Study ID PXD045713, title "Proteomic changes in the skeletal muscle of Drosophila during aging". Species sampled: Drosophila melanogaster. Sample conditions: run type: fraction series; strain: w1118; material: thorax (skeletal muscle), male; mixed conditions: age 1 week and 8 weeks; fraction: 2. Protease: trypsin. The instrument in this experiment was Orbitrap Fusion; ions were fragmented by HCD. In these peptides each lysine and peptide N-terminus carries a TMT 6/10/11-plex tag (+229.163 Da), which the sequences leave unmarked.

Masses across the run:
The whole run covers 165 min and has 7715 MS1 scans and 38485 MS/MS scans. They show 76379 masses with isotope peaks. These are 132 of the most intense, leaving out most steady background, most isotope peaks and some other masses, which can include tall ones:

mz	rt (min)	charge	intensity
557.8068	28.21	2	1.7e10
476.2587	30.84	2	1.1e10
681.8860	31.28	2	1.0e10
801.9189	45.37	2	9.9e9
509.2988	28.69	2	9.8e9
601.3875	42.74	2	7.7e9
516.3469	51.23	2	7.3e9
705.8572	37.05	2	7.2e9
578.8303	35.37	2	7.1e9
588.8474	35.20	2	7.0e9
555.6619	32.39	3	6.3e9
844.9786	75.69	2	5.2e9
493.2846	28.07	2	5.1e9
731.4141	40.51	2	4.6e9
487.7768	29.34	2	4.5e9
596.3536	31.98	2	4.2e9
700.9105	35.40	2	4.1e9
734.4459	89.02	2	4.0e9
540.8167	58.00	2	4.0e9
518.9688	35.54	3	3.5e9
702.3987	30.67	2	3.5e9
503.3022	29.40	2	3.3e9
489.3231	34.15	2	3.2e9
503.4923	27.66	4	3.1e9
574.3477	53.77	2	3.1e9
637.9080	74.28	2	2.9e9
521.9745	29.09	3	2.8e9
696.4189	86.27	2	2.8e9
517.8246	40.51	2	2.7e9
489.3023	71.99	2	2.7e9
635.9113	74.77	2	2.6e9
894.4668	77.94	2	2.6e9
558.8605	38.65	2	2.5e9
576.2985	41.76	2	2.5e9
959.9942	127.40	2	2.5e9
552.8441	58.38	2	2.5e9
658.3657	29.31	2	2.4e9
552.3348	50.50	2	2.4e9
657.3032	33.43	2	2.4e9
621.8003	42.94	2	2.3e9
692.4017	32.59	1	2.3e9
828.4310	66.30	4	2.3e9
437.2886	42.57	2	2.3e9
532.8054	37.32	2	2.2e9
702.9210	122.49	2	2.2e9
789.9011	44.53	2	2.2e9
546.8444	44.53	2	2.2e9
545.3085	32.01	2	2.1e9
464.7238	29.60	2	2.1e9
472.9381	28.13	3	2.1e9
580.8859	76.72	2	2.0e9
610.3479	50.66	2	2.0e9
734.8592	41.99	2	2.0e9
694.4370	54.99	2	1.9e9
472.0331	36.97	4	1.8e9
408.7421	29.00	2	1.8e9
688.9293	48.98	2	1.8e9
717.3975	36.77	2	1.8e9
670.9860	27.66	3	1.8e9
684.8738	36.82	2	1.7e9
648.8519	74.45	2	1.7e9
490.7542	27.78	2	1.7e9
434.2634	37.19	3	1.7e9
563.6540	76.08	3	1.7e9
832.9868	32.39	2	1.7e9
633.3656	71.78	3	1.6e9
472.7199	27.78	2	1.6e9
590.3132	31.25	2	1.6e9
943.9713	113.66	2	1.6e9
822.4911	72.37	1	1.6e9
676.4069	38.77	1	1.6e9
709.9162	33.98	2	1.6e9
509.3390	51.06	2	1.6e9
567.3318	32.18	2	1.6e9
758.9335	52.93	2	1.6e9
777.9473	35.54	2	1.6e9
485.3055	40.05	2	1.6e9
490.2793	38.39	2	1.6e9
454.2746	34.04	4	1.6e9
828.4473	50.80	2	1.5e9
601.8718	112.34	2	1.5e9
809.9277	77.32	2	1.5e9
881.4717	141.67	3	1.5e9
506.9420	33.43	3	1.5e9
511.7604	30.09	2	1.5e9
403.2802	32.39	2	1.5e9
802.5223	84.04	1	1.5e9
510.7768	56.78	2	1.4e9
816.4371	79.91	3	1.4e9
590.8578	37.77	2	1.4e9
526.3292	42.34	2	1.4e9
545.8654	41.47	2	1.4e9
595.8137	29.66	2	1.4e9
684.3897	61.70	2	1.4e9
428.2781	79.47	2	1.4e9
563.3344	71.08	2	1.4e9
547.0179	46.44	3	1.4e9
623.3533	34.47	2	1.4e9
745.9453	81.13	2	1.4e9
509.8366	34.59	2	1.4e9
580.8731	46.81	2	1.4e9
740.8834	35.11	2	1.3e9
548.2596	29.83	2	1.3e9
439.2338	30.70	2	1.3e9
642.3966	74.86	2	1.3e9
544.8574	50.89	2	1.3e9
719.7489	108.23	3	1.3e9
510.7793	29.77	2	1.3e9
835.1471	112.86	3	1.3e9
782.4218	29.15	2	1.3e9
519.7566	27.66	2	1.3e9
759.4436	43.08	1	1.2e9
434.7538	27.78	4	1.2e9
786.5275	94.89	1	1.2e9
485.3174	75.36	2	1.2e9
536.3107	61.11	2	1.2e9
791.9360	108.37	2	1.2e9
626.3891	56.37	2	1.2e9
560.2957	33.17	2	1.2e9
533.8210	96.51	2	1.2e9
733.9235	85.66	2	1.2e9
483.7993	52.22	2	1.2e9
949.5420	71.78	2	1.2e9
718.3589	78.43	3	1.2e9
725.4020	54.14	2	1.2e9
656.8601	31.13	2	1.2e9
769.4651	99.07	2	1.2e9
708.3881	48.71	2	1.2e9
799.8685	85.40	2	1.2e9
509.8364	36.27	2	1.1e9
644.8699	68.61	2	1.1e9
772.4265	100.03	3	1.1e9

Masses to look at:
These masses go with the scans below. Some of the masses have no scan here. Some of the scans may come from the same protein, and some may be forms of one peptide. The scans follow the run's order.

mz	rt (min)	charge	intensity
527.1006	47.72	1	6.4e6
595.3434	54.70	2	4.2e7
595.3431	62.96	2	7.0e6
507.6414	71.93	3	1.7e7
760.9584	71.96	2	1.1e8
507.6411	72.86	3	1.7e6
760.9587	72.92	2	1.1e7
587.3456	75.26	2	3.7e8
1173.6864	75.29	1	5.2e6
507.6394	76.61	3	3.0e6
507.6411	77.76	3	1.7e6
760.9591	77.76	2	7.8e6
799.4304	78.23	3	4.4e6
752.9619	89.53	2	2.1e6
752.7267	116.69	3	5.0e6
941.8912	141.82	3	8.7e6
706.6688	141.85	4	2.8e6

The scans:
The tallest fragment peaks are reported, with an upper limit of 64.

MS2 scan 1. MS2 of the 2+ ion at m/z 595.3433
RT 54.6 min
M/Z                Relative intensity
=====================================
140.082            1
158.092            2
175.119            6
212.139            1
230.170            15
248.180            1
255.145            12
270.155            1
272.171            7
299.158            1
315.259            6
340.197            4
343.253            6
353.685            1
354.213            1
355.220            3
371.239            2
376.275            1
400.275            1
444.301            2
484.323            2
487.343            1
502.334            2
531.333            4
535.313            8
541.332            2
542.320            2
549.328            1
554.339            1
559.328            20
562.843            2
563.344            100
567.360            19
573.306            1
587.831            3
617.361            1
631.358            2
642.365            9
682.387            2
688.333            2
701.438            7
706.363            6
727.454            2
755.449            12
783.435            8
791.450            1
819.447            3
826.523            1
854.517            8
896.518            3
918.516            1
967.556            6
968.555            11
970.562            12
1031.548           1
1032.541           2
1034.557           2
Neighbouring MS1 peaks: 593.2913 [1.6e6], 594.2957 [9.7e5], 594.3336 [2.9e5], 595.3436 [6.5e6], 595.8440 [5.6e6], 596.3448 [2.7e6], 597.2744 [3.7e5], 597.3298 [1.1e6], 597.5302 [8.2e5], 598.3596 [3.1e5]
Top candidate: ITDM[Oxidation]IVPR
Conf.: 0.99
Ion assignments: 563.344 [p-CH4SO++] | 559.328 [b3+] | 567.360 [y5-CH4SO+] | 230.170 [cleaved tag] | 755.449 [b5-CH4SO+] | 255.145 [y2-NH3+] | 642.365 [b4-CH4SO+] | 783.435 [y7-CH4SO+] | 854.517 [b6-CH4SO+] | 272.171 [y2+] | 343.253 [b1+] | 175.119 [y1+] | 315.259 [a1+] | 706.363 [b4+] | 531.333 [a3+] | 819.447 [b5+] | 631.358 [y5+] | 484.323 [y4+] | 682.387 [y6-CH4SO+] | 444.301 [b2+] | 158.092 [y1-NH3+] | 371.239 [y3+] | 354.213 [y3-NH3+] | 791.450 [a5+] | 918.516 [b6+]

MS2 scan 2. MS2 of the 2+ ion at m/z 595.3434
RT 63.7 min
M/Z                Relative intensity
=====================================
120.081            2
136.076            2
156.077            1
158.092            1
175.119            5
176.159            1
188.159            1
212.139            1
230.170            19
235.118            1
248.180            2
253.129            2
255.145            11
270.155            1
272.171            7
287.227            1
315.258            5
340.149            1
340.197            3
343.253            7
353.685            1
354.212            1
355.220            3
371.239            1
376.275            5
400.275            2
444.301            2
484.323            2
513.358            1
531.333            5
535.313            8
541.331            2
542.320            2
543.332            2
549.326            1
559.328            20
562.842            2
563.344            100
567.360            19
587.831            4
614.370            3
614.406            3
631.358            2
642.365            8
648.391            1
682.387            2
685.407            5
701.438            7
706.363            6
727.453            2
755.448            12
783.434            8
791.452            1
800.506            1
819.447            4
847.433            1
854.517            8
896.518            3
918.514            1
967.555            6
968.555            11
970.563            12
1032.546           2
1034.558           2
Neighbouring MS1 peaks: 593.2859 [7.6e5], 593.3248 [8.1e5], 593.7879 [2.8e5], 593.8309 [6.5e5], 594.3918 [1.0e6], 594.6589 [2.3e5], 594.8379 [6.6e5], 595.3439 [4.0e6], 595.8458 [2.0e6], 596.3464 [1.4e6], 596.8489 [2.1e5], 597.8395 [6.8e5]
Same precursor as scan 1, but 9 min later. Recurring here: that scan's b4+, b5+, b6+, y1+, y2+, y3+, y4+ and y5+.
Top candidate: ITDM[Oxidation]IVPR
Conf.: 0.99
Ion assignments: 563.344 [p-CH4SO++] | 559.328 [b3+] | 230.170 [cleaved tag] | 567.360 [y5-CH4SO+] | 755.448 [b5-CH4SO+] | 255.145 [y2-NH3+] | 642.365 [b4-CH4SO+] | 783.434 [y7-CH4SO+] | 854.517 [b6-CH4SO+] | 272.171 [y2+] | 343.253 [b1+] | 706.363 [b4+] | 175.119 [y1+] | 315.258 [a1+] | 531.333 [a3+] | 819.447 [b5+] | 631.358 [y5+] | 444.301 [b2+] | 484.323 [y4+] | 682.387 [y6-CH4SO+] | 847.433 [y7+] | 371.239 [y3+] | 354.212 [y3-NH3+] | 918.514 [b6+] | 158.092 [y1-NH3+] | 791.452 [a5+]

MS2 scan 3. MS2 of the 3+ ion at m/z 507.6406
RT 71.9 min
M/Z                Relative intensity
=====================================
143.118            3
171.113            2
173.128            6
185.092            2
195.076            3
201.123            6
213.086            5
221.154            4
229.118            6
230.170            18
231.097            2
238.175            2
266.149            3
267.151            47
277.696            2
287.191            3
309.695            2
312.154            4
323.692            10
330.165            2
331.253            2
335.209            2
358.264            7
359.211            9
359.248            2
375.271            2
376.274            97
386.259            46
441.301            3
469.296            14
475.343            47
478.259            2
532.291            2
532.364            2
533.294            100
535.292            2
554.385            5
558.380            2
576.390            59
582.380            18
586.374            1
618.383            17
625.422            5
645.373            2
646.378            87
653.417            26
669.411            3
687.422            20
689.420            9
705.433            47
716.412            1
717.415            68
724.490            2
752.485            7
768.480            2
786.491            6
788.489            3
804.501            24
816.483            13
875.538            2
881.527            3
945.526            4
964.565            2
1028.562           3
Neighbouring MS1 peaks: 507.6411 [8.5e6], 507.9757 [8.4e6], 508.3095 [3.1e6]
Top candidate: GVM[Oxidation]LAVETVK
Conf.: 0.99
Ion assignments: 533.294 [b3+] | 376.274 [y1+] | 646.378 [b4+] | 717.415 [b5+] | 576.390 [y3+] | 475.343 [y2+] | 705.433 [y4+] | 386.259 [b2+] | 653.417 [b5-CH4SO+] | 804.501 [y5+] | 687.422 [y4-H2O+] | 230.170 [cleaved tag] | 582.380 [b4-CH4SO+] | 618.383 [a4+] | 469.296 [b3-CH4SO+] | 816.483 [b6+] | 689.420 [a5+] | 358.264 [a2+] | 752.485 [b6-CH4SO+] | 173.128 [internal TV-CO] | 229.118 [internal VE] | 201.123 [internal TV] | 786.491 [y5-H2O+] | 213.086 [internal ET-H2O] | 312.154 [internal VET-H2O] | 945.526 [b7+] | 143.118 [internal AV-CO] | 1028.562 [b8-H2O+] | 287.191 [b1+] | 881.527 [b7-CH4SO+] | 788.489 [a6+] | 558.380 [y3-H2O+] | 171.113 [internal AV] | 238.175 [y2++] | 330.165 [internal VET] | 359.248 [y1-NH3+] | 875.538 [y6+] | 231.097 [internal ET]

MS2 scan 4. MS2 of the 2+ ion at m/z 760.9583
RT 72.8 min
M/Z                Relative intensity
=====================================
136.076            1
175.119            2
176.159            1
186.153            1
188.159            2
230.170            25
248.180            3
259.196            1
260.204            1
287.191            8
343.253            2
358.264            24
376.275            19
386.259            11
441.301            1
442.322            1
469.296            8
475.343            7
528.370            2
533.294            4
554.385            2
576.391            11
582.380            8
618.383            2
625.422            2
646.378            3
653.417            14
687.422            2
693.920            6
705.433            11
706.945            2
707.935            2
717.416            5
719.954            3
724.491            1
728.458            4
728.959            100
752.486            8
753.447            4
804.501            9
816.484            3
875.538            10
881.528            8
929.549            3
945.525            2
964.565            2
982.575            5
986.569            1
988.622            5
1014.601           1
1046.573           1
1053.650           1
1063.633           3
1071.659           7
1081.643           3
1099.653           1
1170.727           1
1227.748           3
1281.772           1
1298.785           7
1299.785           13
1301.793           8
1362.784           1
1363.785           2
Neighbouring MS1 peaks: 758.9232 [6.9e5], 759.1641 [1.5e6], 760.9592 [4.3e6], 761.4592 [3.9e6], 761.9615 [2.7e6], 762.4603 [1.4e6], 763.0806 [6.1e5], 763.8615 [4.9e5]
The same neutral mass as scan 3, in a different charge state. Recurring here: that scan's b6+, b7+, y1+, y2+, y3+, y4+, y5+ and y6+.
Top candidate: GVM[Oxidation]LAVETVK
Conf.: 0.99
Ion assignments: 728.959 [p-CH4SO++] | 230.170 [cleaved tag] | 358.264 [a2+] | 376.275 [y1+] | 653.417 [b5-CH4SO+] | 386.259 [b2+] | 705.433 [y4+] | 576.391 [y3+] | 875.538 [y6+] | 804.501 [y5+] | 469.296 [b3-CH4SO+] | 752.486 [b6-CH4SO+] | 582.380 [b4-CH4SO+] | 881.528 [b7-CH4SO+] | 287.191 [b1+] | 1071.659 [y8-CH4SO+] | 475.343 [y2+] | 982.575 [b8-CH4SO+] | 988.622 [y7+] | 717.416 [b5+] | 533.294 [b3+] | 646.378 [b4+] | 816.484 [b6+] | 1081.643 [b9-CH4SO+] | 945.525 [b7+] | 687.422 [y4-H2O+] | 618.383 [a4+] | 1046.573 [b8+] | 259.196 [a1+] | 1170.727 [y9-CH4SO+]

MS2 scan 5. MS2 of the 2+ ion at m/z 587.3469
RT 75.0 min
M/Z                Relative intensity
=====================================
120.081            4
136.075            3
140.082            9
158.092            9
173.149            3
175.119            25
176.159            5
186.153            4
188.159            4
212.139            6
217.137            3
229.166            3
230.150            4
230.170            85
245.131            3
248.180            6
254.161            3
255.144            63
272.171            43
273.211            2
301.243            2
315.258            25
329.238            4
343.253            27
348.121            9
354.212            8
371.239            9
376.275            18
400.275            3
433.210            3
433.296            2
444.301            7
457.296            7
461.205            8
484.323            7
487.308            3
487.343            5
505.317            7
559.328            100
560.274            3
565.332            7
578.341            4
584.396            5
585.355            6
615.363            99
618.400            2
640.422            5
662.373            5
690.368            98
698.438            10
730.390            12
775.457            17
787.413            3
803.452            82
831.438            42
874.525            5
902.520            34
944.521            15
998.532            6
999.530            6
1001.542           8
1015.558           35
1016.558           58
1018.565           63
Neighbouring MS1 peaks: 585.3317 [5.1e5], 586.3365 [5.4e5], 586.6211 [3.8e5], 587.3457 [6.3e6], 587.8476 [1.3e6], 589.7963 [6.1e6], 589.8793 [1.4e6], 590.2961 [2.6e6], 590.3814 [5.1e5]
Against scan 1, this peptide measures about 15.99 Da lighter. Recurring here: that scan's b1+, b2+, b3+, y1+, y2+, y3+ and y4+. Shifted by that mass: that scan's b4+ to 690.368, b5+ to 803.452, b6+ to 902.520, y5+ to 615.363.
Top candidate: ITDMIVPR
Conf.: 0.99
Ion assignments: 559.328 [b3+] | 615.363 [y5+] | 690.368 [b4+] | 230.170 [cleaved tag] | 803.452 [b5+] | 255.144 [y2-NH3+] | 272.171 [y2+] | 831.438 [y7+] | 902.520 [b6+] | 343.253 [b1+] | 315.258 [a1+] | 175.119 [y1+] | 775.457 [a5+] | 730.390 [y6+] | 348.121 [internal TDM] | 371.239 [y3+] | 158.092 [y1-NH3+] | 461.205 [internal TDMI] | 354.212 [y3-NH3+] | 444.301 [b2+] | 484.323 [y4+] | 662.373 [a4+] | 874.525 [a6+] | 578.341 [p-H2O++] | 245.131 [internal MI] | 254.161 [y2-H2O+] | 217.137 [internal MI-CO]

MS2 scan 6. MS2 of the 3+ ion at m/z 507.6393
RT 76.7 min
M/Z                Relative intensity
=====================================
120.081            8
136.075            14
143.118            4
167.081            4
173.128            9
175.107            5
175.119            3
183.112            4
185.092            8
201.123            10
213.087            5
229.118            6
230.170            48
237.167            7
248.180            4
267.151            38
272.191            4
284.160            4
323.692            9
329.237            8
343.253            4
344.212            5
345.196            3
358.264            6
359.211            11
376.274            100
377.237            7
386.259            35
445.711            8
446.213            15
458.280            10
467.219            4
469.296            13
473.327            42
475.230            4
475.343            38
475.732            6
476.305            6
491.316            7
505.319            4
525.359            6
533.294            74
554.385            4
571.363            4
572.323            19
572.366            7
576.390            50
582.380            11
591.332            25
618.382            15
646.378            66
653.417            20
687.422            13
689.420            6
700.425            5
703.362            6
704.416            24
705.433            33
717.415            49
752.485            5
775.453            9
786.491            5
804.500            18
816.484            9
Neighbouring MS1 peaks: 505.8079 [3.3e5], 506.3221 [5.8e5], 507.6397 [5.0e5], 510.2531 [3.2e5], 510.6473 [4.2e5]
The same precursor as scan 3, but 5 min later. Recurring here: scan 3's b4+, b5+, b6+, y1+, y2+, y3+, y4+ and y5+.
Top candidate: GVM[Oxidation]LAVETVK
Conf.: 0.99
Ion assignments: 376.274 [y1+] | 533.294 [b3+] | 646.378 [b4+] | 576.390 [y3+] | 717.415 [b5+] | 230.170 [cleaved tag] | 475.343 [y2+] | 386.259 [b2+] | 705.433 [y4+] | 653.417 [b5-CH4SO+] | 804.500 [y5+] | 618.382 [a4+] | 687.422 [y4-H2O+] | 469.296 [b3-CH4SO+] | 582.380 [b4-CH4SO+] | 201.123 [internal TV] | 173.128 [internal TV-CO] | 816.484 [b6+] | 358.264 [a2+] | 229.118 [internal VE] | 689.420 [a5+] | 344.212 [y4-H2O++] | 752.485 [b6-CH4SO+] | 786.491 [y5-H2O+] | 183.112 [internal TV-H2O]

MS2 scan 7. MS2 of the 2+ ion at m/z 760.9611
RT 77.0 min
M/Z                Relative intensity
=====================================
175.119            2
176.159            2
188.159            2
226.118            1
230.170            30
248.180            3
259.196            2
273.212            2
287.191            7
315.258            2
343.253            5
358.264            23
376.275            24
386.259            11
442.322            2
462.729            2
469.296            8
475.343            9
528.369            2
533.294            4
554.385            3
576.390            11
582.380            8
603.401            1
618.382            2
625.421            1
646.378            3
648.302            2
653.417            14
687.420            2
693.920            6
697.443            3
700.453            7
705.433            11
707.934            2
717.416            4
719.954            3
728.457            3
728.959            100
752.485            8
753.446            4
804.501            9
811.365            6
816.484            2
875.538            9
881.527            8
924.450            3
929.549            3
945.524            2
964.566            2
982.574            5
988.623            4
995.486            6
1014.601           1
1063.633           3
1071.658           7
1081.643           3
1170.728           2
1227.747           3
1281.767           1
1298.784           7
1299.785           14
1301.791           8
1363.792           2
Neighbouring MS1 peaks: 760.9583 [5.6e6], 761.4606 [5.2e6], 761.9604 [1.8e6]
Same precursor as scan 4, but 4 min later. The peaks in common include scan 4's b7+, y1+, y2+, y3+, y4+, y5+, y6+ and y7+.
Top candidate: GVM[Oxidation]LAVETVK
Conf.: 0.99
Ion assignments: 728.959 [p-CH4SO++] | 230.170 [cleaved tag] | 376.275 [y1+] | 358.264 [a2+] | 653.417 [b5-CH4SO+] | 386.259 [b2+] | 705.433 [y4+] | 576.390 [y3+] | 875.538 [y6+] | 475.343 [y2+] | 804.501 [y5+] | 582.380 [b4-CH4SO+] | 752.485 [b6-CH4SO+] | 881.527 [b7-CH4SO+] | 469.296 [b3-CH4SO+] | 1071.658 [y8-CH4SO+] | 287.191 [b1+] | 982.574 [b8-CH4SO+] | 988.623 [y7+] | 717.416 [b5+] | 533.294 [b3+] | 646.378 [b4+] | 1081.643 [b9-CH4SO+] | 816.484 [b6+] | 945.524 [b7+] | 1170.728 [y9-CH4SO+] | 618.382 [a4+] | 259.196 [a1+] | 687.420 [y4-H2O+]

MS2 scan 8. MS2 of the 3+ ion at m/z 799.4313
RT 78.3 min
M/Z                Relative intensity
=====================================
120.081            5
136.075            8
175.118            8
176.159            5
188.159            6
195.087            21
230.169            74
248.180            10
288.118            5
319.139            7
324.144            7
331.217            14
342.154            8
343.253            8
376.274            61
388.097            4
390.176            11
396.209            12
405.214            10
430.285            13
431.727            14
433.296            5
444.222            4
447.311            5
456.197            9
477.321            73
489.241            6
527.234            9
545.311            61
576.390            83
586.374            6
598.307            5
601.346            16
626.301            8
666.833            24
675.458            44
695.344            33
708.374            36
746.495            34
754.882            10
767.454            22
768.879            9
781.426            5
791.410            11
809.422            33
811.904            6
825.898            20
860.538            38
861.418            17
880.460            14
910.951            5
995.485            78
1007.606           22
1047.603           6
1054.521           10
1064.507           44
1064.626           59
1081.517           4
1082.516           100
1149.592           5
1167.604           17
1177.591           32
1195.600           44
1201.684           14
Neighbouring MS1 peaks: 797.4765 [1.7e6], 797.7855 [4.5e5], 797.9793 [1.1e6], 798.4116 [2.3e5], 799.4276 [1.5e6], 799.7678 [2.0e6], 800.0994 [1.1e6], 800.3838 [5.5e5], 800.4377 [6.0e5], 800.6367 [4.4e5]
Top candidate: TVDYTADSIHGFNAVVTK
Conf.: 0.99
Ion assignments: 1082.516 [b8+] | 576.390 [y3+] | 995.485 [b7+] | 230.169 [cleaved tag] | 477.321 [y2+] | 545.311 [b3+] | 376.274 [y1+] | 1064.626 [y8+] | 1064.507 [b8-H2O+] | 675.458 [y4+] | 1195.600 [b9+] | 860.538 [y6+] | 708.374 [b4+] | 746.495 [y5+] | 695.344 [b11++] | 809.422 [b5+] | 1177.591 [b9-H2O+] | 666.833 [b10++] | 1007.606 [y7+] | 195.087 [internal HG] | 825.898 [b13++] | 861.418 [b14++] | 1167.604 [a9+] | 601.346 [y9++] | 331.217 [b1+] | 880.460 [b6+] | 1201.684 [y9+] | 430.285 [b2+] | 390.176 [internal GFNA] | 791.410 [b5-H2O+] | 1054.521 [a8+] | 768.879 [b12++] | 456.197 [internal HGFN] | 136.075 [immonium Y] | 342.154 [internal HGF] | 319.139 [internal GFN] | 1047.603 [y8-NH3+] | 120.081 [immonium F] | 288.118 [internal TAD] | 910.951 [b15++] | 781.426 [a5+]

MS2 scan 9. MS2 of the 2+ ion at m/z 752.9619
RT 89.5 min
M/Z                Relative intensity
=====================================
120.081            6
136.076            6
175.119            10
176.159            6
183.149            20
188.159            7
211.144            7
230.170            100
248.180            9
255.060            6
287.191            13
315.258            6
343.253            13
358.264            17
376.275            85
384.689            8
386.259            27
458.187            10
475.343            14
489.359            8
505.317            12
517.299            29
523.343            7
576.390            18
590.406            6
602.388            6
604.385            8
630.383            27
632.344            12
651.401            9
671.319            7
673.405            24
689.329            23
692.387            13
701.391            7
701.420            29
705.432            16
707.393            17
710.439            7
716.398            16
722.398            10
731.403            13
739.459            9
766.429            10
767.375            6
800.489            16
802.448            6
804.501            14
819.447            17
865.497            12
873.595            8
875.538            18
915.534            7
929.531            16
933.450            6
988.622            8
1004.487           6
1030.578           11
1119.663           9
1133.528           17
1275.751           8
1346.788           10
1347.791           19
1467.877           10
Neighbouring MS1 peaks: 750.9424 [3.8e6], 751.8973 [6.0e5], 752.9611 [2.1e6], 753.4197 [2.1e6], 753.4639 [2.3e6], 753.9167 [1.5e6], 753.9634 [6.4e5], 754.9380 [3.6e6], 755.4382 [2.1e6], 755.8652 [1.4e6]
Against scan 6, the neutral mass is about 15.99 Da lighter. Recurring here: scan 6's b2+, y1+, y2+, y3+, y4+ and y5+. Moved by the same mass: scan 6's b3+ to 517.299, b4+ to 630.383, b5+ to 701.420, b6+ to 800.489.
Top candidate: GVMLAVETVK
Conf.: 0.99
Ion assignments: 230.170 [cleaved tag] | 376.275 [y1+] | 701.420 [b5+] | 517.299 [b3+] | 386.259 [b2+] | 630.383 [b4+] | 875.538 [y6+] | 576.390 [y3+] | 358.264 [a2+] | 800.489 [b6+] | 705.432 [y4+] | 929.531 [b7+] | 804.501 [y5+] | 475.343 [y2+] | 287.191 [b1+] | 1030.578 [b8+] | 1119.663 [y8+] | 988.622 [y7+] | 602.388 [a4+]

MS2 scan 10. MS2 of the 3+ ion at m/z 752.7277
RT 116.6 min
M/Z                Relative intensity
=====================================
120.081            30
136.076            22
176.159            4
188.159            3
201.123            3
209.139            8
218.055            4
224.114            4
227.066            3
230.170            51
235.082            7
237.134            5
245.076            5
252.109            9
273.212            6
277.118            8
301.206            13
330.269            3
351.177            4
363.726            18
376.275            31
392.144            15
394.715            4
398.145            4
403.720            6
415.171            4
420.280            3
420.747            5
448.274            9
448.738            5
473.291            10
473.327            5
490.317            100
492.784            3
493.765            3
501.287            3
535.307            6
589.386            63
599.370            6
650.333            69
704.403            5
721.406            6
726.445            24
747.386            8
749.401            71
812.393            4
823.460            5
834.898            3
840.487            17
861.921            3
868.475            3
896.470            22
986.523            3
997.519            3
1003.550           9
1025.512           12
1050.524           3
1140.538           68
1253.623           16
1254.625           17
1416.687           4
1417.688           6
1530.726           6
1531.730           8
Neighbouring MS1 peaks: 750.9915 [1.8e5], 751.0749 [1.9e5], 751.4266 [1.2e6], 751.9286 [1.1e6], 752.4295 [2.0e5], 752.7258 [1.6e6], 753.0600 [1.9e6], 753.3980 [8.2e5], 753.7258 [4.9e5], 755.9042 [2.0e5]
Top candidate: AFSDVFEDLYNHVNK
Conf.: 0.99
Ion assignments: 490.317 [y2+] | 749.401 [b5+] | 650.333 [b4+] | 1140.538 [b8+] | 589.386 [y3+] | 230.170 [cleaved tag] | 376.275 [y1+] | 120.081 [immonium F] | 726.445 [y4+] | 896.470 [b6+] | 136.076 [immonium Y] | 363.726 [y4++] | 840.487 [y5+] | 1254.625 [b9+ M+1] | 1253.623 [b9+] | 392.144 [internal FED] | 301.206 [b1+] | 1025.512 [b7+] | 473.291 [y2-NH3+] | 448.274 [b2+] | 252.109 [internal NH] | 1003.550 [y6+] | 1531.730 [b11+ M+1] | 209.139 [internal HV-CO] | 277.118 [internal FE] | 273.212 [a1+] | 1417.688 [b10+ M+1] | 721.406 [a5+] | 535.307 [b3+] | 1530.726 [b11+] | 237.134 [internal HV] | 420.747 [y5++] | 823.460 [y5-NH3+] | 245.076 [internal ED] | 224.114 [internal NH-CO] | 351.177 [internal NHV] | 1416.687 [b10+] | 415.171 [internal YNH] | 493.765 [y6-NH3++] | 986.523 [y6-NH3+] | 868.475 [a6+] | 420.280 [a2+] | 227.066 [internal ED-H2O] | 997.519 [a7+]

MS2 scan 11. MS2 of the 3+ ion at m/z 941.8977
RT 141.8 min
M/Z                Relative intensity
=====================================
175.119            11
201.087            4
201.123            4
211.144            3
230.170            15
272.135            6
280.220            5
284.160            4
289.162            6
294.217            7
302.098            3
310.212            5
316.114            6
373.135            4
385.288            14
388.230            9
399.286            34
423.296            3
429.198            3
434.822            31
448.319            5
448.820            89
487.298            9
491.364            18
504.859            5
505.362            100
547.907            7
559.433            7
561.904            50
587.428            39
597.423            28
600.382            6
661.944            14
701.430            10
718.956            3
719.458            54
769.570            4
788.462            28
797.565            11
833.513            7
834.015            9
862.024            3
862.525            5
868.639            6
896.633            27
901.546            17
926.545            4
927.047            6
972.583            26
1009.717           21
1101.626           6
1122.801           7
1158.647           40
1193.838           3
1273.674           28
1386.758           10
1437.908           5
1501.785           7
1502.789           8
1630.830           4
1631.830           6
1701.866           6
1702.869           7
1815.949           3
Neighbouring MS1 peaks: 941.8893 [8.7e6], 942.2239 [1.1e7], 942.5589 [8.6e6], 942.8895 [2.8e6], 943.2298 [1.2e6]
Top candidate: KPLVIIAEDIDGEALSTLVVNR
Conf.: 0.90
Ion assignments: 505.362 [b5++] | 448.820 [b4++] | 719.458 [b9++] | 561.904 [b6++] | 1158.647 [y11+] | 587.428 [b1+] | 399.286 [b3++] | 597.423 [b7++] | 1273.674 [y12+] | 788.462 [y7+] | 896.633 [b4+] | 972.583 [y9+] | 1009.717 [b5+] | 901.546 [y8+] | 230.170 [cleaved tag] | 661.944 [b8++] | 797.565 [b3+] | 175.119 [y1+] | 701.430 [y6+] | 1386.758 [y13+] | 388.230 [y3+] | 487.298 [y4+] | 834.015 [b11++ M+1] | 1502.789 [y14+ M+1] | 1501.785 [y14+] | 833.513 [b11++] | 1702.869 [y16+ M+1] | 1122.801 [b6+] | 559.433 [a1+] | 294.217 [b1++] | 316.114 [internal AED] | 600.382 [y5+] | 868.639 [a4+] | 1101.626 [y10+] | 272.135 [y2-NH3+] | 1701.866 [y16+] | 927.047 [b13++ M+1] | 289.162 [y2+] | 1631.830 [y15+ M+1] | 310.212 [internal PLV] | 862.525 [b12++ M+1] | 1437.908 [b9+] | 926.545 [b13++] | 1630.830 [y15+] | 201.123 [internal LS] | 201.087 [internal AE] | 769.570 [a3+] | 373.135 [internal DGEA] | 211.144 [internal PL] | 1193.838 [b7+] | 423.296 [internal PLVI] | 862.024 [b12++] | 429.198 [internal IAED] | 302.098 [internal DGE]

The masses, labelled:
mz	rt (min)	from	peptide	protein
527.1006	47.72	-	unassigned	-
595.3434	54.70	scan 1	ITDM[Oxidation]IVPR	Vha44
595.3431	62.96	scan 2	ITDM[Oxidation]IVPR	Vha44
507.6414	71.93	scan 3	GVM[Oxidation]LAVETVK	Hsp60A
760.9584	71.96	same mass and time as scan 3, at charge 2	GVM[Oxidation]LAVETVK	Hsp60A
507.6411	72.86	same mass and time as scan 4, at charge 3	GVM[Oxidation]LAVETVK	Hsp60A
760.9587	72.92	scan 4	GVM[Oxidation]LAVETVK	Hsp60A
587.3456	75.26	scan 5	ITDMIVPR	Vha44
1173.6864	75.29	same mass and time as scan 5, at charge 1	ITDMIVPR	Vha44
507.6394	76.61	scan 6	GVM[Oxidation]LAVETVK	Hsp60A
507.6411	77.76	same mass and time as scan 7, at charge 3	GVM[Oxidation]LAVETVK	Hsp60A
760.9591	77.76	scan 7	GVM[Oxidation]LAVETVK	Hsp60A
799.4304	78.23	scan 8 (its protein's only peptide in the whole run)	TVDYTADSIHGFNAVVTK	Cpr62Bb (rests on one peptide)
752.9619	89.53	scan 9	GVMLAVETVK	Hsp60A
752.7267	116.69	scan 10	AFSDVFEDLYNHVNK	RnrL
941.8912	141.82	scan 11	KPLVIIAEDIDGEALSTLVVNR	Hsp60A
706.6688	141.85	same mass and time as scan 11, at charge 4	KPLVIIAEDIDGEALSTLVVNR	Hsp60A

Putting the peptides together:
- Scans 3, 4, 6, 7, 9 and 11: 2 peptides of Heat shock protein 60A (Hsp60A, O02649). These scans cover residues 139-148 and 265-286 of its 573 residues.